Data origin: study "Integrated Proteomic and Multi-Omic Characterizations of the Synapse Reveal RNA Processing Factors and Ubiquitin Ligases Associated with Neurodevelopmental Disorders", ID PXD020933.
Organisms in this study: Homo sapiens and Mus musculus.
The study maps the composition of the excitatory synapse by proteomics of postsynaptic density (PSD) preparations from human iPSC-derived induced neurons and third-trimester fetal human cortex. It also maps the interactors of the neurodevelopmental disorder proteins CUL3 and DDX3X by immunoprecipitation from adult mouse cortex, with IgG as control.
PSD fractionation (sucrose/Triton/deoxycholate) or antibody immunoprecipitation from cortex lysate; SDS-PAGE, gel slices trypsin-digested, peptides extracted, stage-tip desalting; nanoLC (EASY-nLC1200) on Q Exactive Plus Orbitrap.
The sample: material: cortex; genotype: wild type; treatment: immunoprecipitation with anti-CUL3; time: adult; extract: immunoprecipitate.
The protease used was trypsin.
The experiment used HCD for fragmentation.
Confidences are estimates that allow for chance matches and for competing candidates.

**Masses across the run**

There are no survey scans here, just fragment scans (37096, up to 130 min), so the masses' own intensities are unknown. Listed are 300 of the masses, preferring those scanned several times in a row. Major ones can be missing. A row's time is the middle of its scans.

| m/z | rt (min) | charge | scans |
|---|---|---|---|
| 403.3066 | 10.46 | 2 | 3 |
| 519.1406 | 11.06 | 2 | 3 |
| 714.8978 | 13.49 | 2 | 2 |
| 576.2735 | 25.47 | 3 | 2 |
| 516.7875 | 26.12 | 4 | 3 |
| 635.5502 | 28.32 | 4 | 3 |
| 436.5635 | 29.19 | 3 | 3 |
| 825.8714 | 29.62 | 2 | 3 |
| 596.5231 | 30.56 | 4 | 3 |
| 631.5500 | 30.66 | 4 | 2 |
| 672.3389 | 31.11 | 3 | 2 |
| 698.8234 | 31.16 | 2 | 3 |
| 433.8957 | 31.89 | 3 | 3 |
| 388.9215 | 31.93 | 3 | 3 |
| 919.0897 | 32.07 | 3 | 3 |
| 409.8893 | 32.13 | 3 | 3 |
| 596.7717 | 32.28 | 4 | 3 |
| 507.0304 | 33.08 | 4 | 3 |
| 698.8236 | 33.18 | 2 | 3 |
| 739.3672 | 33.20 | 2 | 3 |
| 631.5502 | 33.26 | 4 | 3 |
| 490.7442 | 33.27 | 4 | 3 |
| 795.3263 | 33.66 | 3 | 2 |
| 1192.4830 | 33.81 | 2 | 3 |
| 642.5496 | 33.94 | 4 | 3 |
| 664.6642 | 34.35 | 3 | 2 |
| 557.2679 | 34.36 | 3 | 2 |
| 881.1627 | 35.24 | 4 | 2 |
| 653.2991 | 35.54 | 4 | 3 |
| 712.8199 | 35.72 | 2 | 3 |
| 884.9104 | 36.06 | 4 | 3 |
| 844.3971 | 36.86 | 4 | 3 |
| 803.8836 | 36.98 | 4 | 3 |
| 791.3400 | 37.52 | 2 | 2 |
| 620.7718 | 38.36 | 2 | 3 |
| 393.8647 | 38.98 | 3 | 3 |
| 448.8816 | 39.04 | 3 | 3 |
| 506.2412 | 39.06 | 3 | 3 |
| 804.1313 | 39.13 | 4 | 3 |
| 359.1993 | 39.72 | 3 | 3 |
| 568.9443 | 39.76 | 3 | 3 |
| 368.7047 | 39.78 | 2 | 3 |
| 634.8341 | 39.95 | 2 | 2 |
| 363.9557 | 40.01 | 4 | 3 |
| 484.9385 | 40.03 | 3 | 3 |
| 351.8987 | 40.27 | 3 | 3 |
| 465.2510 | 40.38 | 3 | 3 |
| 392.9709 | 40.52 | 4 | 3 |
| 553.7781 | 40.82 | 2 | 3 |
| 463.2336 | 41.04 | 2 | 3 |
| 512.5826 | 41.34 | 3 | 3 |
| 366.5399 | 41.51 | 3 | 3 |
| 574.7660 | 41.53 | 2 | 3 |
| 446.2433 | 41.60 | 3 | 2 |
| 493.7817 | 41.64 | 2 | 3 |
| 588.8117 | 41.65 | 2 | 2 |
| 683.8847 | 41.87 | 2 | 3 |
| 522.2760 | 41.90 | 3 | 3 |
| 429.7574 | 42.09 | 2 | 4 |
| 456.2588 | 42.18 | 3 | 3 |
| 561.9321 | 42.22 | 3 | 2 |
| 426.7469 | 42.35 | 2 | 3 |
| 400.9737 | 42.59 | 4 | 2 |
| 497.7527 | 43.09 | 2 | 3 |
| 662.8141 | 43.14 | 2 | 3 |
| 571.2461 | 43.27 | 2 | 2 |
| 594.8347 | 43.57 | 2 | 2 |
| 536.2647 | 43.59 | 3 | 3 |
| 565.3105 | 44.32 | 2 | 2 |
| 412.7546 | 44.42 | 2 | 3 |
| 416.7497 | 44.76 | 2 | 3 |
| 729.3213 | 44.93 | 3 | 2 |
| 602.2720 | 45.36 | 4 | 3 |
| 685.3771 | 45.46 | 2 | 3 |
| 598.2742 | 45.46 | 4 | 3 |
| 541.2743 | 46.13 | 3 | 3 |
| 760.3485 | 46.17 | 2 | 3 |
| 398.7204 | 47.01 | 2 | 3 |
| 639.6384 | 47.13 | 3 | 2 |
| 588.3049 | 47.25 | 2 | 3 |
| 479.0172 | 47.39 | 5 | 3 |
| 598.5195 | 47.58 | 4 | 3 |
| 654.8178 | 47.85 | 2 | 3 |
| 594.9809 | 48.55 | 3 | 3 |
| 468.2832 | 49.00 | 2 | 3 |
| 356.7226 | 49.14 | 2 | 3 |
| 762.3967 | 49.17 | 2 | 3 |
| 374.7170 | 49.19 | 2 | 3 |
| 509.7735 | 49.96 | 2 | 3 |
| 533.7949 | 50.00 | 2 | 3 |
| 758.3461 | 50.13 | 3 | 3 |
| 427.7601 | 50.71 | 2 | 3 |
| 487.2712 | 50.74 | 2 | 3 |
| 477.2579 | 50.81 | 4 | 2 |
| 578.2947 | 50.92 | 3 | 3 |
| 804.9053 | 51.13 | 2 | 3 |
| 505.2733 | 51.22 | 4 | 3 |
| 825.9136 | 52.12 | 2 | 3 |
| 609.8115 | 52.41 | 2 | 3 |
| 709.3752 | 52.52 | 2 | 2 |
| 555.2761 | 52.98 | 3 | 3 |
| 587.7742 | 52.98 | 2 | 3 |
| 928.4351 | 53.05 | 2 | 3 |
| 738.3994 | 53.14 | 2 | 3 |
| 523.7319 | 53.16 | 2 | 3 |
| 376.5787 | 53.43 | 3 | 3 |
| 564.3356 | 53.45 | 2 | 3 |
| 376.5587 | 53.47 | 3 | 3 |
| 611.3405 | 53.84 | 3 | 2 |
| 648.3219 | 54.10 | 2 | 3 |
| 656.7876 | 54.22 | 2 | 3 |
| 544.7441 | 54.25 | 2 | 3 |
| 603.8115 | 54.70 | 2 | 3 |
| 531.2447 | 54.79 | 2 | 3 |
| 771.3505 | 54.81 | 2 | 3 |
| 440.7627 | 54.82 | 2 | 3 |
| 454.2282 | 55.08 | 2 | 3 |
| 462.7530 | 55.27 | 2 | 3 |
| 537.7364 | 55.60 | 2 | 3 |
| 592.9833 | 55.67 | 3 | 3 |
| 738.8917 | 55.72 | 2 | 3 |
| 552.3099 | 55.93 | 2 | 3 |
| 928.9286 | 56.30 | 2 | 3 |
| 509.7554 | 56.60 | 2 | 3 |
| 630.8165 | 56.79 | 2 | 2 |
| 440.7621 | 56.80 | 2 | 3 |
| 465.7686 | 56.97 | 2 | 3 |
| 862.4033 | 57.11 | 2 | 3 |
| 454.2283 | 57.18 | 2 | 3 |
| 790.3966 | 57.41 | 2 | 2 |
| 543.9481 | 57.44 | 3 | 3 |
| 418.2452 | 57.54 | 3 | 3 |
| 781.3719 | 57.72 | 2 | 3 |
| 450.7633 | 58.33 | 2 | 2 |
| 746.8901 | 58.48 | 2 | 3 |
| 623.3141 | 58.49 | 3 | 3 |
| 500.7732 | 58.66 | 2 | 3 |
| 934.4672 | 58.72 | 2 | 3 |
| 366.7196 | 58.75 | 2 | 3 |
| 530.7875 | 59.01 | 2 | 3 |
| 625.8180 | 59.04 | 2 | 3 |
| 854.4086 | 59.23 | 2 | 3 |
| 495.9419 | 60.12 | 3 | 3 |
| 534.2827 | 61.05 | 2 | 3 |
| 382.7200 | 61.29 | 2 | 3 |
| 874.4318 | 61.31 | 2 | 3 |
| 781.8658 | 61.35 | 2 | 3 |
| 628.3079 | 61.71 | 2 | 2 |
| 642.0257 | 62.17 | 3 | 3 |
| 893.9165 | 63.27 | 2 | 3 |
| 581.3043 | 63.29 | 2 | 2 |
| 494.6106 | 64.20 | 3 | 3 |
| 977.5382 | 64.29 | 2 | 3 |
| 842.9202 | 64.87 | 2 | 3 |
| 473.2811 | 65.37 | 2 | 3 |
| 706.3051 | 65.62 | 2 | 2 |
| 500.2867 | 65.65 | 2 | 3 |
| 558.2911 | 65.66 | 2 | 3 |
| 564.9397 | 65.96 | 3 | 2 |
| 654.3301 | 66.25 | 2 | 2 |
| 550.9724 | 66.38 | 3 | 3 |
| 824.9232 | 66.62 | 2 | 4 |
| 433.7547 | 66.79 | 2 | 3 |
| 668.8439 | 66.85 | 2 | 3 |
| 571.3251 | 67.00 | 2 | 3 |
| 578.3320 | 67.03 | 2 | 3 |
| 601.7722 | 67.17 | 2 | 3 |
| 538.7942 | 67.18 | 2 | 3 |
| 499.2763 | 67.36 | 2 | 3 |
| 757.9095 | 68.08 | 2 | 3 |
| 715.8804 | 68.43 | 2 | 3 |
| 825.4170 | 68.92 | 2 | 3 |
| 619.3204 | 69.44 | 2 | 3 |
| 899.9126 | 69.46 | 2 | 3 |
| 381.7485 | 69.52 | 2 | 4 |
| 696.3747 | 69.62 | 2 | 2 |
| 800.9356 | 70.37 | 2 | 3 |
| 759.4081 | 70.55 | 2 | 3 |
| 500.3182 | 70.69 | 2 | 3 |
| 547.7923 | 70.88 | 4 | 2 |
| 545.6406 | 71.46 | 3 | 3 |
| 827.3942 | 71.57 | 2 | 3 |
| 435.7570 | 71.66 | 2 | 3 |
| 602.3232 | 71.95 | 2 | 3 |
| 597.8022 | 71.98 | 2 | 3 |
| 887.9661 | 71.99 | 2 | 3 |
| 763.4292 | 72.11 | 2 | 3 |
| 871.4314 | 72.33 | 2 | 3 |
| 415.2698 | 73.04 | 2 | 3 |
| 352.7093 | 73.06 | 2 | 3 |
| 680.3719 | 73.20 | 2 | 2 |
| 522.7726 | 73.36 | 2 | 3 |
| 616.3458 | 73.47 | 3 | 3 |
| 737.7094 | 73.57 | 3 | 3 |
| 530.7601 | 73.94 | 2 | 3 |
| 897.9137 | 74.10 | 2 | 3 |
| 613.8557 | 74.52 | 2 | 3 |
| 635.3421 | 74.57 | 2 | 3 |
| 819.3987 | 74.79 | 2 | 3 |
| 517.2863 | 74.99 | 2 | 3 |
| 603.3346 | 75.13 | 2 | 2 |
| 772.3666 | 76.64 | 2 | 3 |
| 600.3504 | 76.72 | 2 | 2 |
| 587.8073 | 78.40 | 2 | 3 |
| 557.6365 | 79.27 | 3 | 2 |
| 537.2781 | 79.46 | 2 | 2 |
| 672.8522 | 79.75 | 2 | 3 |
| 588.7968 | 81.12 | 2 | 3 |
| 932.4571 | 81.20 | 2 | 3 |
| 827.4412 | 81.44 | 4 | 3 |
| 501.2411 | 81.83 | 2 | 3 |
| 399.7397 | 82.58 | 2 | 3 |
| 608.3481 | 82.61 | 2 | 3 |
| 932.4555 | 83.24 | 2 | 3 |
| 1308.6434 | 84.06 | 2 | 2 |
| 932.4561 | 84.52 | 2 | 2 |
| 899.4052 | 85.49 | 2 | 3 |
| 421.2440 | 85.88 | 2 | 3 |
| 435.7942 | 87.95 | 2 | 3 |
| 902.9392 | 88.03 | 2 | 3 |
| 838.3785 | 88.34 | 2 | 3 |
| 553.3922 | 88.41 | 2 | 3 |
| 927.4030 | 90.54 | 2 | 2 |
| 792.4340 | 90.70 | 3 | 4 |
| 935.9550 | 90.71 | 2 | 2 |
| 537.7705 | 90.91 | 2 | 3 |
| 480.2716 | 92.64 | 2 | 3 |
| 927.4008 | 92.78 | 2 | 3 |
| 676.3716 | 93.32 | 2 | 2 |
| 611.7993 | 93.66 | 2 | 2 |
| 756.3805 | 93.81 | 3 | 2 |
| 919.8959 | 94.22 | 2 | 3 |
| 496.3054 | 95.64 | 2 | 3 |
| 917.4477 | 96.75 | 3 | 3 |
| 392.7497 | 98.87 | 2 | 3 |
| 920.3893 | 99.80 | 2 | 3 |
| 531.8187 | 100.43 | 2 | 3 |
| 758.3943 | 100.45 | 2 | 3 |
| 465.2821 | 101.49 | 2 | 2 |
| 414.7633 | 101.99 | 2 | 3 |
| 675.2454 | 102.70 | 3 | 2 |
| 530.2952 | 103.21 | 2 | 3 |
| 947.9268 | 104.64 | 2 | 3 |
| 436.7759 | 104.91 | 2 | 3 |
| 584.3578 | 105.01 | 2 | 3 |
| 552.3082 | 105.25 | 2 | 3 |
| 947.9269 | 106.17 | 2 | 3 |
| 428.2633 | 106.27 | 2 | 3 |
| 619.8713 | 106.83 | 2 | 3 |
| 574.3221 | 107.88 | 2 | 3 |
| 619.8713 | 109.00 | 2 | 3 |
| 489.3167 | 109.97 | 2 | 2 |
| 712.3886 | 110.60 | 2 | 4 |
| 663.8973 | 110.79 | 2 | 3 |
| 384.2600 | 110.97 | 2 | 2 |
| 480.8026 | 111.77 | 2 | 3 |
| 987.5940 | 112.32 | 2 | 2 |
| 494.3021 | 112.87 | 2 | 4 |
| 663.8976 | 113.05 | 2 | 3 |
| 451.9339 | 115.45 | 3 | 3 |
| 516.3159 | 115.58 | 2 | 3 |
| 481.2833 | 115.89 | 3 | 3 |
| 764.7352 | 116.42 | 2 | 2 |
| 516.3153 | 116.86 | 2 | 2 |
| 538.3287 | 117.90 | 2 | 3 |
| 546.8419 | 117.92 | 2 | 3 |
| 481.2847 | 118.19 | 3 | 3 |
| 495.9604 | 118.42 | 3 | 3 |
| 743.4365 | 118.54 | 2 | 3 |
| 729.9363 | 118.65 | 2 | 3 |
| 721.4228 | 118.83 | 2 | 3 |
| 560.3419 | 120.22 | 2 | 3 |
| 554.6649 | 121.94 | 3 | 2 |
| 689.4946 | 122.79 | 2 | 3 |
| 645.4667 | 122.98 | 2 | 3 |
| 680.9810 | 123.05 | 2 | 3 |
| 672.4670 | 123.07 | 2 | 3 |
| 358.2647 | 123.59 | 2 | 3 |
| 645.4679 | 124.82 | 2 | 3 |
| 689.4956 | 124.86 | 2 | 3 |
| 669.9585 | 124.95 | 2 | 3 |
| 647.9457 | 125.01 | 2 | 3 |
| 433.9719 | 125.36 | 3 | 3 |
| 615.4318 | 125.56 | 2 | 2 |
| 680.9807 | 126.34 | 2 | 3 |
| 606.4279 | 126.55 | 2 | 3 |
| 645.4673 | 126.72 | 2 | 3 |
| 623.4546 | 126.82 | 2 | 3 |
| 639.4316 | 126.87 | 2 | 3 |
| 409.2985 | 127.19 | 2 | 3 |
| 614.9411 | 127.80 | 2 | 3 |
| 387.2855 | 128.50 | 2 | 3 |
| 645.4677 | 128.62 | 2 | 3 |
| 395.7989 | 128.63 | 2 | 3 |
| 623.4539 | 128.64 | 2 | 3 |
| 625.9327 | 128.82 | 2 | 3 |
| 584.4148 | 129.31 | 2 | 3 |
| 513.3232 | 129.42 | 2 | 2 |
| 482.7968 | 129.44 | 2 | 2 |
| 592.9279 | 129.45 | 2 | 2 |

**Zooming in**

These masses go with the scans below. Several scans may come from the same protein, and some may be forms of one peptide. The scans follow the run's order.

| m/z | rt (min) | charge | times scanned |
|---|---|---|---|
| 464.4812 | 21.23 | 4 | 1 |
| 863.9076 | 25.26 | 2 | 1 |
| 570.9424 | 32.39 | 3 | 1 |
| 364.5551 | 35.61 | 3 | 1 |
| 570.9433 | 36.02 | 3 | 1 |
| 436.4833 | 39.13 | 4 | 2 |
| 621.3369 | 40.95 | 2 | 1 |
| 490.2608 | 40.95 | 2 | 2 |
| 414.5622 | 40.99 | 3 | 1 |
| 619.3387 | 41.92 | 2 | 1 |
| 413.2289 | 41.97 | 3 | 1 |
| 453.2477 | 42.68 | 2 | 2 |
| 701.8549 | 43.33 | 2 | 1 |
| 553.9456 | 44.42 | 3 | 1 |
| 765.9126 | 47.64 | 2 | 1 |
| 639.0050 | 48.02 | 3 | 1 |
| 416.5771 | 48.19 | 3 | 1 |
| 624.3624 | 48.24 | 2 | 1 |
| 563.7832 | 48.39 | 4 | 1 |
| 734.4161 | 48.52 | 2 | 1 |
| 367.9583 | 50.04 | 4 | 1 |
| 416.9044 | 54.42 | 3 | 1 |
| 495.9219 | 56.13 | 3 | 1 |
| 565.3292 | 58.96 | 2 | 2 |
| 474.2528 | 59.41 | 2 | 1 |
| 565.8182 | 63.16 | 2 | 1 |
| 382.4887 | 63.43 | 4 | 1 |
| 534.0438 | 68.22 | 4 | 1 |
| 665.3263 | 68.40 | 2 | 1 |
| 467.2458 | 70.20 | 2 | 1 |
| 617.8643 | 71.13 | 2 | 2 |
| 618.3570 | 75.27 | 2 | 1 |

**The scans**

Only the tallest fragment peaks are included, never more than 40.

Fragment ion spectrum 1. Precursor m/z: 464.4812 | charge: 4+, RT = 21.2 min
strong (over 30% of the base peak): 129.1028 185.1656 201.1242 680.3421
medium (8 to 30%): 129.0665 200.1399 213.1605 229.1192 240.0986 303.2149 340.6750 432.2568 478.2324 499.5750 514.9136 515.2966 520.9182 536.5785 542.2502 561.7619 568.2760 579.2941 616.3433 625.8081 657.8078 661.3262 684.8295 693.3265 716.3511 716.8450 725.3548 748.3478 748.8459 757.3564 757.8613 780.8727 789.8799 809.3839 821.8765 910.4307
Peak annotations:
m/z 185.17: a2
m/z 129.10: y1-18
m/z 201.12: int VE-28
m/z 680.34: y5
m/z 616.34: y5-64
m/z 661.33: y11-64^2
m/z 693.33: y11^2
m/z 213.16: b2
m/z 748.85: y12-17^2
m/z 229.12: int VE
m/z 579.29: y4
m/z 303.21: y2
m/z 625.81: y10-64^2
m/z 657.81: y10^2
m/z 340.68: y5^2
m/z 757.86: y12^2 iso1
m/z 789.88: y13-64^2
m/z 809.38: y6
m/z 200.14: int AK
m/z 821.88: y13^2
m/z 725.35: y12-64^2
m/z 748.35: y12-18^2
m/z 757.36: y12^2
m/z 515.30: y4-64
m/z 432.26: y3
m/z 910.43: y7
Shortlist: {"IVEQAKEM(ox)TETM(ox)ERK": 0.99}

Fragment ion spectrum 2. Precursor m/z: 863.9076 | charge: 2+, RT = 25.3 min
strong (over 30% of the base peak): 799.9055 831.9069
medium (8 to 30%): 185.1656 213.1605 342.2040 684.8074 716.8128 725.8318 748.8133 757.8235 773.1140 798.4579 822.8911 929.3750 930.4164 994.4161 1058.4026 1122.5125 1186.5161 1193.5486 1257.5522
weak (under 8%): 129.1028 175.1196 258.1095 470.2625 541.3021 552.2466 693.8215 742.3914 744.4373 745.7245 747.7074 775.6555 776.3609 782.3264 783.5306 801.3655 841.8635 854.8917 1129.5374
Compared with scan 1, the neutral mass is about 128.10 Da lighter. The peaks in common include that scan's b2. Moved by the same mass, divided by the ion's charge: that scan's y2 to 175.12 (y1 here), y5 to 552.25 (y4 here), y13^2 to 757.82 (y12^2 here).
Peak annotations:
m/z 831.91: precursor-64^2
m/z 994.42: y8-64
m/z 213.16: b2
m/z 185.17: a2
m/z 1122.51: y9-64
m/z 757.82: y12^2
m/z 725.83: y12-64^2
m/z 1193.55: y10-64
m/z 1186.52: y9
m/z 1257.55: y10
m/z 929.38: y7
m/z 342.20: b3
m/z 854.89: precursor-18^2
m/z 541.30: b5
m/z 175.12: y1
m/z 470.26: b4
m/z 552.25: y4
Shortlist: {"IVEQAKEM(ox)TETM(ox)ER": 0.99}

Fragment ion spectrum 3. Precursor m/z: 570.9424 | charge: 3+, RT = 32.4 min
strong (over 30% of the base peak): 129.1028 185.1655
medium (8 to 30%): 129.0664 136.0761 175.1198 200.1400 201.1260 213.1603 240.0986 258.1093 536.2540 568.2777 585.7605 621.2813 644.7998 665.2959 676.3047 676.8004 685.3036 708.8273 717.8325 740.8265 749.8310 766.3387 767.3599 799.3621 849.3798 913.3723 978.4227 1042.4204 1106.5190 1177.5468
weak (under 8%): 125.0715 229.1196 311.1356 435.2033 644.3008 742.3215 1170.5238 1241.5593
Against scan 2, the neutral mass is about 16.00 Da lighter. The peaks in common include that scan's b2 and y1. Shifted by that mass, divided by the ion's charge: that scan's y4 to 536.25, y7 to 913.37, y9 to 1170.52, y10 to 1241.56, y12^2 to 749.83.
Peak annotations:
m/z 185.17: a2
m/z 749.83: y12^2
m/z 978.42: y8-64
m/z 213.16: b2
m/z 740.83: y12-18^2
m/z 175.12: y1
m/z 536.25: y4
m/z 849.38: y7-64
m/z 621.28: y10^2
m/z 676.80: y11-17^2
m/z 1042.42: y8
m/z 240.10: int EQ-18
m/z 717.83: y12-64^2
m/z 585.76: y9^2
m/z 766.34: y6
m/z 799.36: y13^2
m/z 200.14: int AK
m/z 258.11: int EQ
m/z 1106.52: y9-64
m/z 665.30: y5
m/z 913.37: y7
m/z 676.30: y11-18^2
m/z 1177.55: y10-64
m/z 201.13: int VE-28
m/z 685.30: y11^2
m/z 435.20: y3
m/z 229.12: int VE
m/z 1241.56: y10
m/z 1170.52: y9
Shortlist: {"IVEQAKEM(ox)TETMER": 0.99}

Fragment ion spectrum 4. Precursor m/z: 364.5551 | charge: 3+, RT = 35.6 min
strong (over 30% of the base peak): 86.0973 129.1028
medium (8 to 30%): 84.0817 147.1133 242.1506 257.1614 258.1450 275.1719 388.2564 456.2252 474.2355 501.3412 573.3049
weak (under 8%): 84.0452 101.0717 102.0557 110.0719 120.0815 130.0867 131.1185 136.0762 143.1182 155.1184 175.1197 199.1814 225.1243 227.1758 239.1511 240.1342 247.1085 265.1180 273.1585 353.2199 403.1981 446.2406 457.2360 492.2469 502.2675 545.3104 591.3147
Peak annotations:
m/z 86.10: L/I immonium
m/z 129.10: y1-18
m/z 474.24: b4-18
m/z 84.08: K-17 immonium
m/z 388.26: y3
m/z 258.15: y2-17
m/z 573.30: b5-18
m/z 257.16: y2-18
m/z 275.17: y2
m/z 242.15: int IQ
m/z 147.11: y1
m/z 501.34: y4
m/z 84.05: E-18 immonium
m/z 130.09: y1-17
m/z 136.08: Y immonium
m/z 403.20: b3-18
m/z 101.07: Q immonium
m/z 199.18: int II-28
m/z 102.06: a1
m/z 492.25: b4
m/z 591.31: b5
m/z 227.18: int II
m/z 265.12: a2
Shortlist: {"EYKAVIIQK": 0.99}

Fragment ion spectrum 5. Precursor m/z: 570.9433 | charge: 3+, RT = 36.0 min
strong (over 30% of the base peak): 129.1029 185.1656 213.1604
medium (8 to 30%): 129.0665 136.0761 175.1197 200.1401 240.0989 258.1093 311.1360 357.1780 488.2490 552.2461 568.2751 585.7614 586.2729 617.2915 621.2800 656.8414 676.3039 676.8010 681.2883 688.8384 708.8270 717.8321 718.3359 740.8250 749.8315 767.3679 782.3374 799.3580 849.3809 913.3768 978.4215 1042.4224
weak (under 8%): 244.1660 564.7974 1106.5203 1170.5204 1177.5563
Same precursor as scan 3, but 4 min later. A modification may sit on another residue here, which would move the fragments between the two sites. Shared peaks include scan 3's y1, y7, y8, y9, y9^2, y10^2, y12^2 and y13^2.
Peak annotations:
m/z 185.17: a2
m/z 213.16: b2
m/z 718.34: y6-64
m/z 1042.42: y8
m/z 782.34: y6
m/z 978.42: y8-64
m/z 240.10: int EQ-18
m/z 849.38: y7-64
m/z 740.83: y12-18^2
m/z 749.83: y12^2
m/z 552.25: y4
m/z 200.14: int AK
m/z 913.38: y7
m/z 175.12: y1
m/z 681.29: y5
m/z 258.11: int EQ
m/z 488.25: y4-64
m/z 717.83: y12-64^2
m/z 617.29: y5-64
m/z 676.80: y11-17^2
m/z 799.36: y13^2
m/z 357.18: int VEQ
m/z 585.76: y9^2
m/z 676.30: y11-18^2
m/z 621.28: y10^2
m/z 767.37: y13-64^2
m/z 1106.52: y9-64
m/z 1170.52: y9
m/z 1177.56: y10-64
Shortlist: {"IVEQAKEMTETM(ox)ER": 0.99}

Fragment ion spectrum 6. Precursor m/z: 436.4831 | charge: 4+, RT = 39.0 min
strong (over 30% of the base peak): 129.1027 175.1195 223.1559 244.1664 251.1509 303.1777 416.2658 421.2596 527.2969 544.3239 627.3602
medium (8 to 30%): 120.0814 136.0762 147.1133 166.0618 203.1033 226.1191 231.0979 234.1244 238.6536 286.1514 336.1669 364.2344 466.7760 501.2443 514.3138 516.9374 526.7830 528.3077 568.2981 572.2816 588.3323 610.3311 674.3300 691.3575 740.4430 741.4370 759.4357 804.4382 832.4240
Peak annotations:
m/z 251.15: b2
m/z 303.18: y2
m/z 175.12: y1
m/z 416.27: y3
m/z 421.26: b4
m/z 223.16: a2
m/z 627.36: y5-64
m/z 544.32: y4
m/z 527.30: y4-17
m/z 364.23: b3
m/z 568.30: b5
m/z 674.33: y5-17
m/z 286.15: y2-17
m/z 691.36: y5
m/z 740.44: y6-64
m/z 526.78: b9^2
m/z 466.78: y7^2
m/z 804.44: y6
Shortlist: {"LHIGM(ox)ENKIM(ox)QLQR": 0.99}

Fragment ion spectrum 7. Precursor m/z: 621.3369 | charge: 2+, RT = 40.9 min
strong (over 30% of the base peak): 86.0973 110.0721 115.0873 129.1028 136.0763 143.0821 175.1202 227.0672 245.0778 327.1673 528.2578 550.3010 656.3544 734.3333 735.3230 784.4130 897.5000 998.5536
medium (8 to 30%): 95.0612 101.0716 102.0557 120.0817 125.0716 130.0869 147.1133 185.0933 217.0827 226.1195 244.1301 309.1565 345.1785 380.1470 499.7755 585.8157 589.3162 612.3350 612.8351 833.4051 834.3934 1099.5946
Peak annotations:
m/z 784.41: y5
m/z 136.08: Y immonium
m/z 86.10: L/I immonium
m/z 327.17: b4-18
m/z 897.50: y6
m/z 656.35: y4
m/z 175.12: y1
m/z 550.30: y8^2
m/z 143.08: b2
m/z 115.09: a2
m/z 528.26: y3
m/z 998.55: y7
m/z 101.07: Q immonium
m/z 499.78: y7^2
m/z 244.13: b3
m/z 1099.59: y8
m/z 612.84: precursor-18^2 iso1
m/z 612.34: precursor-18^2
m/z 226.12: b3-18
m/z 345.18: b4
m/z 585.82: y9^2
m/z 125.07: b2-18
Shortlist: {"AATTIQKYW(kyn)R": 0.90}

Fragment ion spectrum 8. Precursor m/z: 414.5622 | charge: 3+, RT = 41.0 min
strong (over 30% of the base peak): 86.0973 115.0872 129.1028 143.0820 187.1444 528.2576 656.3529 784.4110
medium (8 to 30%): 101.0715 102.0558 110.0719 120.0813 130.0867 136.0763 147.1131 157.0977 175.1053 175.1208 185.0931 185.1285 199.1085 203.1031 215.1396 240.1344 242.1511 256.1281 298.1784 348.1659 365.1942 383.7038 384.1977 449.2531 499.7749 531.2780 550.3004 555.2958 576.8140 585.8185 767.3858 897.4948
Same neutral mass as scan 7, in a different charge state and at about the same time. The peaks in common include scan 7's y1, y3, y4, y5, y6, y7^2, y8^2 and y9^2.
Peak annotations:
m/z 86.10: L/I immonium
m/z 115.09: a2
m/z 784.41: y5
m/z 656.35: y4
m/z 528.26: y3
m/z 143.08: b2
m/z 187.14: int TI-28
m/z 384.20: y5-17^2
m/z 897.49: y6
m/z 175.12: y1
m/z 550.30: y8^2
m/z 499.77: y7^2
m/z 203.10: int TT
m/z 365.19: y2
m/z 136.08: Y immonium
m/z 185.09: int TT-18
m/z 101.07: Q immonium
m/z 767.39: y5-17
m/z 449.25: y6^2
m/z 576.81: y9-18^2
m/z 242.15: int IQ
m/z 585.82: y9^2
m/z 215.14: int TI
m/z 348.17: y2-17
Shortlist: {"AATTIQKYW(kyn)R": 0.90}

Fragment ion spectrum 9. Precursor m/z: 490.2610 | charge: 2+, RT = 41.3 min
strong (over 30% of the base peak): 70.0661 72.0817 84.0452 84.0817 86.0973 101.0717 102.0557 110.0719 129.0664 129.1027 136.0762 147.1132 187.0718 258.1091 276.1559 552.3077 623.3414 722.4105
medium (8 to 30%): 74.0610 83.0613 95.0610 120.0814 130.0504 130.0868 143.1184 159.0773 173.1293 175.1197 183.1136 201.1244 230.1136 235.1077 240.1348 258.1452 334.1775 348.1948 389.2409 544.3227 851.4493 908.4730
Peak annotations:
m/z 86.10: L/I immonium
m/z 102.06: E immonium
m/z 72.08: V immonium
m/z 129.07: b2
m/z 623.34: y5
m/z 258.11: b3
m/z 129.10: y1-18
m/z 136.08: Y immonium
m/z 101.07: a2
m/z 722.41: y6
m/z 147.11: y1
m/z 84.05: E-18 immonium
m/z 84.08: K-17 immonium
m/z 276.16: y2
m/z 187.07: int GQ(deam)
m/z 552.31: y4
m/z 389.24: y3
m/z 258.15: y2-18
m/z 130.09: y1-17
m/z 235.11: int AY
m/z 908.47: y8
m/z 159.08: int GQ(deam)-28
m/z 348.19: int AYL
m/z 334.18: int VAY
m/z 230.11: a3
m/z 851.45: y7
Shortlist: {"AGQ(deam)VAYLEK": 0.99}

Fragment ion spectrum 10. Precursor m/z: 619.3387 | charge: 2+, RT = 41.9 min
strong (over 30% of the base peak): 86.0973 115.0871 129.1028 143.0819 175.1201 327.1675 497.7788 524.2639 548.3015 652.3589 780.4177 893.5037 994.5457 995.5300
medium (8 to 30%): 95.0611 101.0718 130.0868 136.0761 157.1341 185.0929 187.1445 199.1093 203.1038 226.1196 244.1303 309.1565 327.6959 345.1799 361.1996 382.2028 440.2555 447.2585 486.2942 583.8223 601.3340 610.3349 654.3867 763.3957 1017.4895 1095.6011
Against scan 7, the neutral mass is about 4.00 Da lighter. Recurring here: scan 7's b2, b3, b4 and y1. Shifted by that mass: scan 7's y3 to 524.26, y4 to 652.36, y5 to 780.42, y6 to 893.50, y7 to 994.55.
Peak annotations:
m/z 780.42: y5
m/z 86.10: L/I immonium
m/z 893.50: y6
m/z 327.17: b4-18
m/z 994.55: y7
m/z 652.36: y4
m/z 548.30: y8^2
m/z 524.26: y3
m/z 143.08: b2
m/z 175.12: y1
m/z 115.09: a2
m/z 497.78: y7^2
m/z 610.33: precursor-18^2
m/z 1095.60: y8
m/z 583.82: y9^2
m/z 185.09: int TT-18
m/z 763.40: y5-17
m/z 361.20: y2
m/z 244.13: b3
m/z 226.12: b3-18
m/z 136.08: Y immonium
m/z 440.26: b5-18
m/z 345.18: b4
m/z 203.10: int TT
m/z 447.26: y6^2
m/z 101.07: Q immonium
m/z 382.20: y5-17^2
Shortlist: {"AATTIQKYWR": 0.99}

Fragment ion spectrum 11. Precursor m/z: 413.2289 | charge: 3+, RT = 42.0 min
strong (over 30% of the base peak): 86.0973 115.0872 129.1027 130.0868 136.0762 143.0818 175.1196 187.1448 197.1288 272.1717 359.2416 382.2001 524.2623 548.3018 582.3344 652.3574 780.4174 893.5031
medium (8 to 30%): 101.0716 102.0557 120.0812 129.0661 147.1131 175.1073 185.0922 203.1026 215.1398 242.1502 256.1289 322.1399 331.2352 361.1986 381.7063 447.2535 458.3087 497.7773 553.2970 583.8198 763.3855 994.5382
Same neutral mass as scan 10, in a different charge state and at about the same time. The peaks in common include scan 10's y3, y4, y5, y6, y6^2, y7^2, y8^2 and y9^2.
Peak annotations:
m/z 115.09: a2
m/z 86.10: L/I immonium
m/z 780.42: y5
m/z 652.36: y4
m/z 524.26: y3
m/z 143.08: b2
m/z 136.08: Y immonium
m/z 197.13: int TI-18
m/z 175.12: y1
m/z 187.14: int TI-28
m/z 893.50: y6
m/z 382.20: y5-17^2
m/z 548.30: y8^2
m/z 215.14: int TI
m/z 361.20: y2
m/z 203.10: int TT
m/z 185.09: int TT-18
m/z 447.25: y6^2
m/z 497.78: y7^2
m/z 175.11: int TT-28
m/z 242.15: int IQ
m/z 763.39: y5-17
m/z 101.07: Q immonium
m/z 583.82: y9^2
Shortlist: {"AATTIQKYWR": 0.99}

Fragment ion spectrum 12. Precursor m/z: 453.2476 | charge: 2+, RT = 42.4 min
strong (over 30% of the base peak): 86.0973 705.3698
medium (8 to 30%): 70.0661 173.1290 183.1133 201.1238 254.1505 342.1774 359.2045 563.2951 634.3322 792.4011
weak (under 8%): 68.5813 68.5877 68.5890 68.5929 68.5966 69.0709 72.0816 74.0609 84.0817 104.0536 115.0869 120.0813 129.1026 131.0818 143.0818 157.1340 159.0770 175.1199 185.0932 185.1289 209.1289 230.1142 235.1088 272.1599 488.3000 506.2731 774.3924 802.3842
Peak annotations:
m/z 86.10: L/I immonium
m/z 705.37: y7
m/z 563.30: y5
m/z 792.40: y8
m/z 634.33: y6
m/z 173.13: a2
m/z 183.11: b2-18
m/z 254.15: b3-18
m/z 359.20: y3
m/z 201.12: b2
m/z 342.18: y3-17
m/z 70.07: P immonium
m/z 159.08: int SA
m/z 175.12: y1
m/z 506.27: y4
m/z 131.08: int SA-28
m/z 120.08: F immonium
m/z 272.16: b3
m/z 143.08: int AA
m/z 115.09: int AA-28
m/z 774.39: y8-18
m/z 230.11: int SAA
m/z 185.09: int PS
Shortlist: {"ISAAGFPSR": 0.99}

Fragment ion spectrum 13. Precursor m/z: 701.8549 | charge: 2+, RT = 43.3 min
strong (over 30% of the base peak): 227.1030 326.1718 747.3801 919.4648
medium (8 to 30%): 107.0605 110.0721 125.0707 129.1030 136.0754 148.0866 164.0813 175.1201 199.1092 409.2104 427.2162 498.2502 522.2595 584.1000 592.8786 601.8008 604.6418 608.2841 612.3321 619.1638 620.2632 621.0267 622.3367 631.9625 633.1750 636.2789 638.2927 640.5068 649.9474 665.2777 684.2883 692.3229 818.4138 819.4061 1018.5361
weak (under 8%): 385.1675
Peak annotations:
m/z 747.38: y7
m/z 919.46: y9
m/z 326.17: int PEV
m/z 818.41: y8
m/z 175.12: y1
m/z 136.08: Y immonium
m/z 1018.54: y10
m/z 427.22: int PEVT
m/z 385.17: b4
Shortlist: {"SAPEVTAP(ox)GAPAYR": 0.25, "SAPEVTAPGAP(ox)AYR": 0.10}
Localization is not certain.

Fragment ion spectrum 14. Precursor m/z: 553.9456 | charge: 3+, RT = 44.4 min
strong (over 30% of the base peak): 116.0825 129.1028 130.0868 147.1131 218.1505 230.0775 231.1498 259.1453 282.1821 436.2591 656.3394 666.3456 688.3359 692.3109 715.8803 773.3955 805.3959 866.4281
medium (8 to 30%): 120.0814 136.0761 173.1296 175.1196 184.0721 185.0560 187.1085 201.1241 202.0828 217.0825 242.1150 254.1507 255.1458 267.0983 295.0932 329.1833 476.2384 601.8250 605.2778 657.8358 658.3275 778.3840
Peak annotations:
m/z 715.88: y12^2
m/z 666.35: y11^2
m/z 129.10: y1-18
m/z 692.31: y6
m/z 218.15: y2
m/z 147.11: y1
m/z 230.08: b2
m/z 805.40: y7
m/z 130.09: y1-17
m/z 773.40: y13^2
m/z 605.28: y5
m/z 202.08: a2
m/z 476.24: y4
m/z 601.83: y10^2
m/z 657.84: y11-17^2
m/z 201.12: y2-17
m/z 329.18: y3-18
m/z 217.08: int SE
Shortlist: {"NDVERLQLSEEEAK": 0.99}

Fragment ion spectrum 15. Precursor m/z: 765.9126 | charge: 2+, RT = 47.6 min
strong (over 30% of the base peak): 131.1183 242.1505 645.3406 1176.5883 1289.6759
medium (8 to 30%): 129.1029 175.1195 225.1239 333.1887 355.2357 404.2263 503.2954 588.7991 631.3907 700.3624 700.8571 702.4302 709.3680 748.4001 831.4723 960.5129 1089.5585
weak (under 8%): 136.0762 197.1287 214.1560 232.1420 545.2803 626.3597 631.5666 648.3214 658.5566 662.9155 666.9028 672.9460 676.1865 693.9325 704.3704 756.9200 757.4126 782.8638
Peak annotations:
m/z 242.15: b2
m/z 1176.59: y11
m/z 1289.68: y12
m/z 645.34: y12^2
m/z 960.51: y9
m/z 702.43: y7
m/z 404.23: y4
m/z 503.30: y5
m/z 831.47: y8
m/z 225.12: b2-17
m/z 1089.56: y10
m/z 700.86: y13-17^2
m/z 588.80: y11^2
m/z 631.39: y6
m/z 175.12: y1
m/z 355.24: b3
m/z 709.37: y13^2
m/z 333.19: y3
m/z 214.16: a2
m/z 232.14: y2
m/z 545.28: y10^2
Shortlist: {"LQLSEEEAKVATGR": 0.99}

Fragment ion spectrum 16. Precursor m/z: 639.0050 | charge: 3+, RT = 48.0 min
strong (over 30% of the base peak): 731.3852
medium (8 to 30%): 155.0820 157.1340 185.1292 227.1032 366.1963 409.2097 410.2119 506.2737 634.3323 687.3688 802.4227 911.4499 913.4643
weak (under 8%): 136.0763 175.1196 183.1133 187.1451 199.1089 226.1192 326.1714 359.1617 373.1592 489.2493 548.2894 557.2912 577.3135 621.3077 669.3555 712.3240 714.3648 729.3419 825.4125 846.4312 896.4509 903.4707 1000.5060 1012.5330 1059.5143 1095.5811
Peak annotations:
m/z 731.39: y7
m/z 366.20: y7^2
m/z 913.46: b9
m/z 634.33: y6
m/z 157.13: a2
m/z 506.27: y4
m/z 227.10: int PE
m/z 687.37: b7
m/z 185.13: b2
m/z 155.08: int PG
m/z 802.42: y8
m/z 226.12: int APG
m/z 903.47: y9
m/z 175.12: y1
m/z 326.17: int PEV
m/z 577.31: y5
m/z 669.36: b7-18
m/z 1012.53: b10
m/z 548.29: b11-18^2
m/z 489.25: y4-17
m/z 714.36: y7-17
m/z 557.29: b11^2
m/z 136.08: Y immonium
m/z 199.11: int PE-28
Shortlist: {"ALSEKSAPEVTAPGAPAYR": 0.99}

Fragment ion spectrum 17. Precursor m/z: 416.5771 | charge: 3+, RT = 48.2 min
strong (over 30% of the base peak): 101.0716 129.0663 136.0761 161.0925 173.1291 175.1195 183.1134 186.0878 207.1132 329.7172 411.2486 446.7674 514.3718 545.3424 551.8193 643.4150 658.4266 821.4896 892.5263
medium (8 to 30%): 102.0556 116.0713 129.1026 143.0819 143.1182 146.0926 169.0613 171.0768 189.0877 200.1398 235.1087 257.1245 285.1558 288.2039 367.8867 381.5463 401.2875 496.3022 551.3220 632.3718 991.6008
Peak annotations:
m/z 101.07: a2
m/z 136.08: Y immonium
m/z 658.43: y5
m/z 892.53: y7
m/z 545.34: y4
m/z 821.49: y6
m/z 129.07: b2
m/z 186.09: int GQ
m/z 446.77: y7^2
m/z 411.25: y6^2
m/z 175.12: y1
m/z 551.82: y9-17^2
m/z 207.11: int AY-28
m/z 329.72: y5^2
m/z 288.20: y2
m/z 257.12: b3
m/z 200.14: y3-17^2
m/z 496.30: y8^2
m/z 991.60: y8
m/z 235.11: int AY
m/z 102.06: E immonium
m/z 551.32: y9-18^2
m/z 285.16: int GQV
Shortlist: {"AGQVAYLEKLR": 0.99}

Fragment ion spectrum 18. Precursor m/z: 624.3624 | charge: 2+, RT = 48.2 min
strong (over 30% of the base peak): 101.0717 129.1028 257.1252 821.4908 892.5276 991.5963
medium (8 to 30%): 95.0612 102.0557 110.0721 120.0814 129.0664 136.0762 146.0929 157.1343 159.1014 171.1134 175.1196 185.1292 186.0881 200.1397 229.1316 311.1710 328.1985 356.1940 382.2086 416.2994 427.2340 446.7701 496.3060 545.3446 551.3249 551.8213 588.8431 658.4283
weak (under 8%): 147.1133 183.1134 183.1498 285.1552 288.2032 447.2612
The same neutral mass as scan 17, at another charge and at about the same time. Shared peaks include that scan's y2, y4, y5, y6, y7, y7^2, y8 and y8^2.
Peak annotations:
m/z 892.53: y7
m/z 257.13: b3
m/z 101.07: a2
m/z 821.49: y6
m/z 991.60: y8
m/z 658.43: y5
m/z 129.07: b2
m/z 175.12: y1
m/z 136.08: Y immonium
m/z 356.19: b4
m/z 545.34: y4
m/z 186.09: int GQ
m/z 416.30: y3
m/z 102.06: E immonium
m/z 551.82: y9-17^2
m/z 328.20: a4
m/z 496.31: y8^2
m/z 588.84: y10^2
m/z 427.23: b5
m/z 229.13: a3
m/z 551.32: y9-18^2
m/z 446.77: y7^2
m/z 171.11: int VA
m/z 447.26: int VAYL
m/z 285.16: int GQV
m/z 288.20: y2
Shortlist: {"AGQVAYLEKLR": 0.99}

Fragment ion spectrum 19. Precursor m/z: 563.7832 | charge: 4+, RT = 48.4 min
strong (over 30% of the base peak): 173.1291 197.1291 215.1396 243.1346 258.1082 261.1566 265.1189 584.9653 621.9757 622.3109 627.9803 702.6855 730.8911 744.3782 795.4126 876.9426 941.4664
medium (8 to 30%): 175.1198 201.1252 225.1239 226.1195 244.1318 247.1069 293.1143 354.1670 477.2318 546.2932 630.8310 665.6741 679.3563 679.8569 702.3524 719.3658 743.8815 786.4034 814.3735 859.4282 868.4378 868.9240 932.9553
Peak annotations:
m/z 215.14: int EL-28
m/z 876.94: y14^2
m/z 730.89: y12^2
m/z 795.41: y13^2
m/z 941.47: y15^2
m/z 261.16: y2
m/z 243.13: int EL
m/z 173.13: int SL-28
m/z 584.97: y14^3
m/z 265.12: int EY-28
m/z 258.11: b3
m/z 627.98: y15^3
m/z 665.67: y16^3
m/z 868.44: y14-17^2
m/z 293.11: int EY
m/z 932.96: y15-17^2
m/z 477.23: y4
m/z 630.83: y10^2
m/z 225.12: int EL-18
m/z 201.13: int SL
m/z 719.37: y6
m/z 244.13: y2-17
m/z 786.40: y13-18^2
Shortlist: {"GAELEYESLKRQELESENK": 0.99}

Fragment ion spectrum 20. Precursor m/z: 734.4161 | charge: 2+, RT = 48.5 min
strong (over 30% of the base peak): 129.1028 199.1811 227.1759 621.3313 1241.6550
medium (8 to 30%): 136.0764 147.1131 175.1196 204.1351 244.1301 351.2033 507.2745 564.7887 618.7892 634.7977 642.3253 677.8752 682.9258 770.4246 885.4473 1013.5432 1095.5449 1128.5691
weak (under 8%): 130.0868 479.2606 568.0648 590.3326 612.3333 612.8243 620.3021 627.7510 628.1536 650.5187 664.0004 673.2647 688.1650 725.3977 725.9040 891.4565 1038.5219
Peak annotations:
m/z 199.18: a2
m/z 227.18: b2
m/z 621.33: y10^2
m/z 129.10: y1-18
m/z 1241.66: y10
m/z 1128.57: y9
m/z 351.20: y3
m/z 885.45: y7
m/z 204.14: y2
m/z 1013.54: y8
m/z 507.27: y8^2
m/z 642.33: y5
m/z 677.88: y11^2
m/z 147.11: y1
m/z 564.79: y9^2
m/z 770.42: y6
m/z 136.08: Y immonium
m/z 244.13: int DK
m/z 479.26: y4
m/z 725.90: precursor-17^2
m/z 130.09: y1-17
Shortlist: {"LILDKDKYQFGK": 0.99}

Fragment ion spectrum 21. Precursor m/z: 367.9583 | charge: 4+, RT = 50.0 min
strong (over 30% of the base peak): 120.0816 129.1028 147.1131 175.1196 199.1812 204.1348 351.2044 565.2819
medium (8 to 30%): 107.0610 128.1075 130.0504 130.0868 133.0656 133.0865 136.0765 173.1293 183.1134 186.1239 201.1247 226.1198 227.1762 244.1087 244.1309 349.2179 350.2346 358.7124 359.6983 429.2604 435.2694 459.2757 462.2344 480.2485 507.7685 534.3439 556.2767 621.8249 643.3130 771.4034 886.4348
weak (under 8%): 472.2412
Relative to scan 20, this peptide measures about 0.99 Da heavier. Recurring here: that scan's b2, y1, y2 and y3. Moved by the same mass, divided by the ion's charge: that scan's y4 to 480.25, y5 to 643.31, y6 to 771.40, y7 to 886.43, y8^2 to 507.77.
Peak annotations:
m/z 129.10: y1-18
m/z 199.18: a2
m/z 120.08: F immonium
m/z 565.28: y9^2
m/z 351.20: y3
m/z 147.11: y1
m/z 204.13: y2
m/z 621.82: y10^2
m/z 507.77: y8^2
m/z 136.08: Y immonium
m/z 886.43: y7
m/z 130.09: y1-17
m/z 643.31: y5
m/z 244.13: int DK
m/z 771.40: y6
m/z 462.23: y4-18
m/z 556.28: y9-18^2
m/z 227.18: b2
m/z 480.25: y4
m/z 186.12: y2-18
m/z 472.24: int LDKD
Shortlist: {"LILDKDKYQ(deam)FGK": 0.99}

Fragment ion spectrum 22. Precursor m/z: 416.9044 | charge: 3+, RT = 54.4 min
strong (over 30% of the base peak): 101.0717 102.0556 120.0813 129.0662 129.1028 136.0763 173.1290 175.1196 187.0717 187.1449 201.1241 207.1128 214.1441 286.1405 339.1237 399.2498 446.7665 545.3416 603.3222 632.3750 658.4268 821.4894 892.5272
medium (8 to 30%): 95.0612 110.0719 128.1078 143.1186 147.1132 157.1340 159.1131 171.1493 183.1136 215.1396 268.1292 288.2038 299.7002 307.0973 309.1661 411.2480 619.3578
Compared with scan 18, this peptide measures about 0.98 Da heavier. Shared peaks include that scan's b2, y1, y2, y4, y5, y6, y7 and y7^2.
Peak annotations:
m/z 175.12: y1
m/z 136.08: Y immonium
m/z 658.43: y5
m/z 545.34: y4
m/z 102.06: E immonium
m/z 892.53: y7
m/z 821.49: y6
m/z 129.07: b2
m/z 101.07: a2
m/z 286.14: int GQ(deam)V
m/z 446.77: y7^2
m/z 288.20: y2
m/z 411.25: y6^2
Shortlist: {"AGQ(deam)VAYLEKLR": 0.95}

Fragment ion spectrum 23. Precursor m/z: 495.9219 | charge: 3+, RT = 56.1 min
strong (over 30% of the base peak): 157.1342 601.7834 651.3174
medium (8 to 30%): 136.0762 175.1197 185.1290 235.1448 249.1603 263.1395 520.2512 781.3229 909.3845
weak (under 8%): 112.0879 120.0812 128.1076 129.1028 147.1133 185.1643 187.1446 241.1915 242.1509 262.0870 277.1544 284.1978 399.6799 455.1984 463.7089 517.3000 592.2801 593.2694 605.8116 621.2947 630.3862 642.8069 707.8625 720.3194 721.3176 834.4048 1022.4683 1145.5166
Peak annotations:
m/z 651.32: y9^2
m/z 157.13: a2
m/z 601.78: y8^2
m/z 185.13: b2
m/z 520.25: y7^2
m/z 136.08: Y immonium
m/z 175.12: y1
m/z 235.14: int VY-28
m/z 263.14: int VY
m/z 909.38: y6-17
m/z 781.32: y5-17
m/z 249.16: int YL-28
m/z 463.71: y6^2
m/z 1022.47: y7-17
m/z 112.09: R-17 immonium
m/z 593.27: y8-17^2
m/z 707.86: y10^2
m/z 399.68: y5^2
m/z 621.29: y4-17
m/z 284.20: b3
m/z 455.20: y6-17^2
m/z 277.15: int YL
m/z 242.15: int LQ
m/z 642.81: y9-17^2
m/z 120.08: F immonium
Shortlist: {"AIVYLQC(cam)C(cam)FRR": 0.99}

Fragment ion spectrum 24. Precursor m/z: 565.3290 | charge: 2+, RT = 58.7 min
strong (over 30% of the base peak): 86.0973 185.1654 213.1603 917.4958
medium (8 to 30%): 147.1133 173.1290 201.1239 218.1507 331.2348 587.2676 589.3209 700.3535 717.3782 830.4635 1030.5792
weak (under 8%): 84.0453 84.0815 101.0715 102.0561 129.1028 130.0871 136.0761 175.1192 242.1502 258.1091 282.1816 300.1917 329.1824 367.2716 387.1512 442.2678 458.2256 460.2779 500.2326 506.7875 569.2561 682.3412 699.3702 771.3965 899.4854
Peak annotations:
m/z 185.17: a2
m/z 86.10: L/I immonium
m/z 917.50: y8
m/z 213.16: b2
m/z 717.38: y6
m/z 589.32: y5
m/z 700.35: y6-17
m/z 830.46: y7
m/z 1030.58: y9
m/z 201.12: y2-17
m/z 331.23: y3
m/z 218.15: y2
m/z 147.11: y1
m/z 282.18: b3-18
m/z 300.19: b3
m/z 460.28: y4
m/z 129.10: y1-18
m/z 387.15: int QEE
m/z 329.18: int SLQ
m/z 101.07: Q immonium
m/z 458.23: int SLQE
m/z 258.11: int QE
m/z 699.37: y6-18
m/z 84.08: K-17 immonium
m/z 500.23: int LQEE
m/z 130.09: y1-17
m/z 102.06: E immonium
m/z 899.49: y8-18
m/z 242.15: int LQ
m/z 84.05: E-18 immonium
m/z 506.79: y9-18^2
m/z 442.27: y4-18
Shortlist: {"VLSLQEEIAK": 0.99}

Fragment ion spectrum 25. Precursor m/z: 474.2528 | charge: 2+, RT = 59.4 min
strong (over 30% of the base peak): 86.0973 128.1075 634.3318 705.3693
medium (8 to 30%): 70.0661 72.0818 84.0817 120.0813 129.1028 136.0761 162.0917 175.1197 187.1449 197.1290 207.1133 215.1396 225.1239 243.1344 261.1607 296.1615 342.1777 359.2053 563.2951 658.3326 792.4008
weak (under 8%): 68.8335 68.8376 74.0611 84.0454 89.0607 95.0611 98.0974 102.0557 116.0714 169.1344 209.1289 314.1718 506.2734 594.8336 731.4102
Against scan 12, this peptide measures about 42.01 Da heavier. The peaks in common include scan 12's y1, y3, y4, y5, y6, y7 and y8. Moved by the same mass: that scan's b2 to 243.13, b3 to 314.17.
Peak annotations:
m/z 128.11: a1
m/z 86.10: L/I immonium
m/z 705.37: y7
m/z 634.33: y6
m/z 563.30: y5
m/z 792.40: y8
m/z 225.12: b2-18
m/z 215.14: a2
m/z 70.07: P immonium
m/z 120.08: F immonium
m/z 342.18: y3-17
m/z 296.16: b3-18
m/z 243.13: b2
m/z 175.12: y1
m/z 359.21: y3
m/z 506.27: y4
m/z 314.17: b3
Shortlist: {"(ac)-ISAAGFPSR": 0.85}

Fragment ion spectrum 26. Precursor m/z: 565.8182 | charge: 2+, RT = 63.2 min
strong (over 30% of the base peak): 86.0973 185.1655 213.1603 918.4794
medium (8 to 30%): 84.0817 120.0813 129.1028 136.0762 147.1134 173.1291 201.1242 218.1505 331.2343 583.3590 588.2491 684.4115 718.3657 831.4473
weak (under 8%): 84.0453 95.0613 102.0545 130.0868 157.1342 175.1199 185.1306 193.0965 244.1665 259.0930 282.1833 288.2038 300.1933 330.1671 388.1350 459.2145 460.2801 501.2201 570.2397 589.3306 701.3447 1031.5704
Compared with scan 24, the neutral mass is about 0.98 Da heavier. Shared peaks include that scan's b2, b3, y1, y2, y3 and y4. Moved by the same mass: that scan's y6 to 718.37, y7 to 831.45, y8 to 918.48, y9 to 1031.57.
Peak annotations:
m/z 185.17: a2
m/z 86.10: L/I immonium
m/z 918.48: y8
m/z 213.16: b2
m/z 718.37: y6
m/z 201.12: y2-17
m/z 831.45: y7
m/z 129.10: y1-18
m/z 147.11: y1
m/z 331.23: y3
m/z 218.15: y2
m/z 84.08: K-17 immonium
m/z 102.05: E immonium
m/z 460.28: y4
m/z 1031.57: y9
m/z 185.13: int IA
m/z 388.14: int Q(deam)EE
m/z 300.19: b3
m/z 282.18: b3-18
m/z 259.09: int Q(deam)E
m/z 130.09: y1-17
m/z 701.34: y6-17
m/z 157.13: int IA-28
m/z 330.17: int SLQ(deam)
m/z 84.05: E-18 immonium
m/z 501.22: int LQ(deam)EE
Shortlist: {"VLSLQ(deam)EEIAK": 0.98}

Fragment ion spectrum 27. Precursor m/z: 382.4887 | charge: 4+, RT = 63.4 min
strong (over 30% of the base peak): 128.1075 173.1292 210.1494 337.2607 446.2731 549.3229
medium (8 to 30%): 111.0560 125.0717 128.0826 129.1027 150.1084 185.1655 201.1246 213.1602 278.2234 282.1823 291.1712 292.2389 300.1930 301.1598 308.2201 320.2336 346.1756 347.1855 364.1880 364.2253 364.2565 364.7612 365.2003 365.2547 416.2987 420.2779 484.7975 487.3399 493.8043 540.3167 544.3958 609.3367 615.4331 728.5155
Against scan 24, the neutral mass is about 397.28 Da heavier. Shared peaks include that scan's b2 and b3. Shifted by that mass: scan 24's y1 to 544.40 (y4 here), y2 to 615.43 (y5 here), y3 to 728.52 (y6 here).
Peak annotations:
m/z 549.32: y9-17^2
m/z 185.17: a2
m/z 615.43: y5
m/z 213.16: b2
m/z 129.10: y1-18
m/z 416.30: y3
m/z 282.18: b3-18
m/z 544.40: y4
m/z 493.80: y8^2
m/z 300.19: b3
m/z 484.80: y8-18^2
m/z 364.76: y6^2
m/z 420.28: y7-18^2
m/z 308.22: y5^2
m/z 728.52: y6
Shortlist: {"VLSLQEEIAKLRK": 0.99}

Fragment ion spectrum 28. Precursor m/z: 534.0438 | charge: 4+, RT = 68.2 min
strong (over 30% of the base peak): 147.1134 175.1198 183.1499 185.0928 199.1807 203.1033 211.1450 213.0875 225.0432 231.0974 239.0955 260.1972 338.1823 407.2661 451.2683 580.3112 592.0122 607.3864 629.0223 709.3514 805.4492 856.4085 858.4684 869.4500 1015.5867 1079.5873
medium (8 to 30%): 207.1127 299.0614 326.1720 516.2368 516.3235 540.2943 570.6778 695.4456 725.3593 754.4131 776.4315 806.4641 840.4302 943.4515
Peak annotations:
m/z 203.10: a2
m/z 231.10: b2
m/z 147.11: y1
m/z 592.01: y15^3
m/z 607.39: y5
m/z 805.45: y7-64
m/z 260.20: y2
m/z 213.09: b2-18
m/z 407.27: y3
m/z 1079.59: y9
m/z 869.45: y7
m/z 1015.59: y9-64
m/z 695.45: int PIEKKV
m/z 754.41: y6
m/z 540.29: y9^2
m/z 326.17: int PLD
Shortlist: {"TEEPIEKKVPLDM(ox)SLFLK": 0.99}

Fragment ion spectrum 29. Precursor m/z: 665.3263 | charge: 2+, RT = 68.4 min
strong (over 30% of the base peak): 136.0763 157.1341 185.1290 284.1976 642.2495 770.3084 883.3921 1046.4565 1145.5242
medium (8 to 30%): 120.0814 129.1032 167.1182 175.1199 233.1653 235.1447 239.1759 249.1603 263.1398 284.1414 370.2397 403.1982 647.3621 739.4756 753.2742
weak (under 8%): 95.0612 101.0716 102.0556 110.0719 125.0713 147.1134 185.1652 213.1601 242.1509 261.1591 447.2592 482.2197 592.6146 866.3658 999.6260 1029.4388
Relative to scan 23, this peptide measures about 156.11 Da lighter. Recurring here: that scan's b2, b3 and y1.
Peak annotations:
m/z 185.13: b2
m/z 1046.46: y7
m/z 157.13: a2
m/z 883.39: y6
m/z 770.31: y5
m/z 1145.52: y8
m/z 642.25: y4
m/z 284.20: b3
m/z 136.08: Y immonium
m/z 235.14: int VY-28
m/z 263.14: int VY
m/z 120.08: F immonium
m/z 175.12: y1
m/z 167.12: b2-18
m/z 482.22: y3
m/z 447.26: b4
m/z 185.17: int IV-28
m/z 101.07: Q immonium
m/z 1029.44: y7-17
m/z 866.37: y6-17
m/z 213.16: int IV
m/z 242.15: int LQ
Shortlist: {"AIVYLQC(cam)C(cam)FR": 0.99}

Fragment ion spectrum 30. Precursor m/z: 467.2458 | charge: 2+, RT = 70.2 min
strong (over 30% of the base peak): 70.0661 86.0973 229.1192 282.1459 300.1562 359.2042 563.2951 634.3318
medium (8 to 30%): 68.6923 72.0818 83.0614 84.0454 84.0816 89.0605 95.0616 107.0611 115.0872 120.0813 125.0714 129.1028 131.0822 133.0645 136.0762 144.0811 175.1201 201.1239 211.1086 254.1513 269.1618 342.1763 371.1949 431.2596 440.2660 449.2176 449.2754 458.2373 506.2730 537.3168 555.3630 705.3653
Relative to scan 12, this peptide measures about 28.00 Da heavier. The peaks in common include that scan's y1, y3, y4, y5, y6 and y7. Shifted by that mass: scan 12's b2 to 229.12, b3 to 300.16.
Peak annotations:
m/z 86.10: L/I immonium
m/z 563.30: y5
m/z 634.33: y6
m/z 300.16: b3
m/z 70.07: P immonium
m/z 229.12: b2
m/z 359.20: y3
m/z 211.11: b2-18
m/z 175.12: y1
m/z 342.18: y3-17
m/z 120.08: F immonium
m/z 371.19: b4
m/z 506.27: y4
m/z 458.24: precursor-18^2
m/z 201.12: a2
m/z 705.37: y7
Shortlist: {"(fo)-ISAAGFPSR": 0.90}

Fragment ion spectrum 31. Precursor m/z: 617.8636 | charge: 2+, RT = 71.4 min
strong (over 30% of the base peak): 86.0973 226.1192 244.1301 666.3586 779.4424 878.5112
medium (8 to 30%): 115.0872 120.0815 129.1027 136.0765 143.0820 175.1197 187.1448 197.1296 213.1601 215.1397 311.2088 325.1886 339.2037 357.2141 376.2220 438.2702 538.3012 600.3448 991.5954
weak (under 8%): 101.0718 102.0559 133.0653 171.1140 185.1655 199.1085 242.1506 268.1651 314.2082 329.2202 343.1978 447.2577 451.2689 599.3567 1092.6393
Peak annotations:
m/z 878.51: y7
m/z 779.44: y6
m/z 86.10: L/I immonium
m/z 666.36: y5
m/z 244.13: b3
m/z 226.12: b3-18
m/z 339.20: b4-18
m/z 187.14: int TI-28
m/z 175.12: y1
m/z 991.60: y8
m/z 215.14: int TI
m/z 538.30: y4
m/z 143.08: b2
m/z 357.21: b4
m/z 197.13: int TI-18
m/z 115.09: a2
m/z 438.27: b5-18
m/z 213.16: int IV
m/z 136.08: Y immonium
m/z 451.27: y3
m/z 185.17: int IV-28
m/z 101.07: Q immonium
m/z 329.22: a4
m/z 1092.64: y9
m/z 314.21: int TIV
m/z 242.15: int LQ
Shortlist: {"AATIVLQSYLR": 0.50, "AATIVIQSYLR": 0.50}
These differ only by I and L, which have the same mass.

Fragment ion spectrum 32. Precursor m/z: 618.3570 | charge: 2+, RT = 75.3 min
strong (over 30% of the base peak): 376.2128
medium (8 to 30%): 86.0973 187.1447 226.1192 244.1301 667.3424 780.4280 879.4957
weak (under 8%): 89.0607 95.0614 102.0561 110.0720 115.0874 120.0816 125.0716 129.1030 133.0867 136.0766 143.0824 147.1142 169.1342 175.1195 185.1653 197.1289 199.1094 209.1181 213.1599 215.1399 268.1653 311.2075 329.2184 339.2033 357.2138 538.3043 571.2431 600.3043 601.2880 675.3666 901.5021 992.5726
Peak annotations:
m/z 879.50: y7
m/z 780.43: y6
m/z 86.10: L/I immonium
m/z 244.13: b3
m/z 667.34: y5
m/z 226.12: b3-18
m/z 187.14: int TI-28
m/z 175.12: y1
m/z 339.20: b4-18
m/z 538.30: y4
m/z 992.57: y8
m/z 143.08: b2
m/z 215.14: int TI
m/z 136.08: Y immonium
m/z 357.21: b4
m/z 213.16: int IV
m/z 185.17: int IV-28
m/z 115.09: a2
m/z 197.13: int TI-18
m/z 125.07: b2-18
m/z 329.22: a4
Shortlist: {"AATIVLQ(deam)SYLR": 0.50, "AATIVIQ(deam)SYLR": 0.50}
These differ only by I and L, which have the same mass.

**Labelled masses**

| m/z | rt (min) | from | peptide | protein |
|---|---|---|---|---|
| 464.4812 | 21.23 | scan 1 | IVEQAKEM(ox)TETM(ox)ERK | Myo5a |
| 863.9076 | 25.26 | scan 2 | IVEQAKEM(ox)TETM(ox)ER | Myo5a |
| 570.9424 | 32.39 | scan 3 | IVEQAKEM(ox)TETMER | Myo5a |
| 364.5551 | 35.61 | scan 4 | EYKAVIIQK | Myo5a |
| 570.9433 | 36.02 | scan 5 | IVEQAKEMTETM(ox)ER | Myo5a |
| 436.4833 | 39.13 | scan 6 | LHIGM(ox)ENKIM(ox)QLQR | Myo5a |
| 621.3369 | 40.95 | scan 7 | AATTIQKYW(kyn)R | Myo5a |
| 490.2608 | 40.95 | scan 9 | AGQ(deam)VAYLEK | Myo5a (or a close relative) |
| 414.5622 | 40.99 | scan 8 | AATTIQKYW(kyn)R | Myo5a |
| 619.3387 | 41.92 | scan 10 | AATTIQKYWR | Myo5a |
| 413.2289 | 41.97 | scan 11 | AATTIQKYWR | Myo5a |
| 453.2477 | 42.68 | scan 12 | ISAAGFPSR | Myo5a |
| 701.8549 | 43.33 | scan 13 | SAPEVTAP(ox)GAPAYR (only a guess) | Myo5a, if the peptide is right |
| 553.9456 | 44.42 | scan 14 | NDVERLQLSEEEAK | Myo5a |
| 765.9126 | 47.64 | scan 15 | LQLSEEEAKVATGR | Myo5a |
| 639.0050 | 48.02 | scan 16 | ALSEKSAPEVTAPGAPAYR | Myo5a |
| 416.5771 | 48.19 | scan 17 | AGQVAYLEKLR | Myo5a (or a close relative) |
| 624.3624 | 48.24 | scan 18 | AGQVAYLEKLR | Myo5a (or a close relative) |
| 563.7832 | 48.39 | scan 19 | GAELEYESLKRQELESENK | Myo5a |
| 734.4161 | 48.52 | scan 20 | LILDKDKYQFGK | Myo5a |
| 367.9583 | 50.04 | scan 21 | LILDKDKYQ(deam)FGK | Myo5a |
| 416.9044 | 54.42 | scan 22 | AGQ(deam)VAYLEKLR | Myo5a (or a close relative) |
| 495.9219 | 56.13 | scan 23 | AIVYLQC(cam)C(cam)FRR | Myo5a |
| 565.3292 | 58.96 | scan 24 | VLSLQEEIAK | Myo5a |
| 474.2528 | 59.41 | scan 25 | (ac)-ISAAGFPSR | Myo5a |
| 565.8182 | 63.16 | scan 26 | VLSLQ(deam)EEIAK | Myo5a |
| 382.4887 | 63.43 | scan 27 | VLSLQEEIAKLRK | Myo5a |
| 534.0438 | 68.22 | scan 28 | TEEPIEKKVPLDM(ox)SLFLK | Myo5a |
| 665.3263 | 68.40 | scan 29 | AIVYLQC(cam)C(cam)FR | Myo5a |
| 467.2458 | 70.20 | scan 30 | (fo)-ISAAGFPSR | Myo5a |
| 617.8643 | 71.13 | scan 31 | AATIVLQSYLR (I or L uncertain) | Myo5a |
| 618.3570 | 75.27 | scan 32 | AATIVLQ(deam)SYLR (I or L uncertain) | Myo5a |

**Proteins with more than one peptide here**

- Scans 1, 2, 3, 4, 5, 6, 7, 8, 9, 10, 11, 12, 14, 15, 16, 17, 18, 19, 20, 21, 22, 23, 24, 25, 26, 27, 28, 29, 30, 31 and 32: 19 peptides of Unconventional myosin-Va (Myo5a, Q99104). These scans cover residues 692-700, 734-745, 752-762, 817-826, 839-849, 863-871, 888-898, 921-934, 966-997, 1045-1059, 1140-1157, 1198-1216 and 1228-1246 of its 1853 residues. 2 of the peptides could also come from a close relative. Scan 13 may belong here too.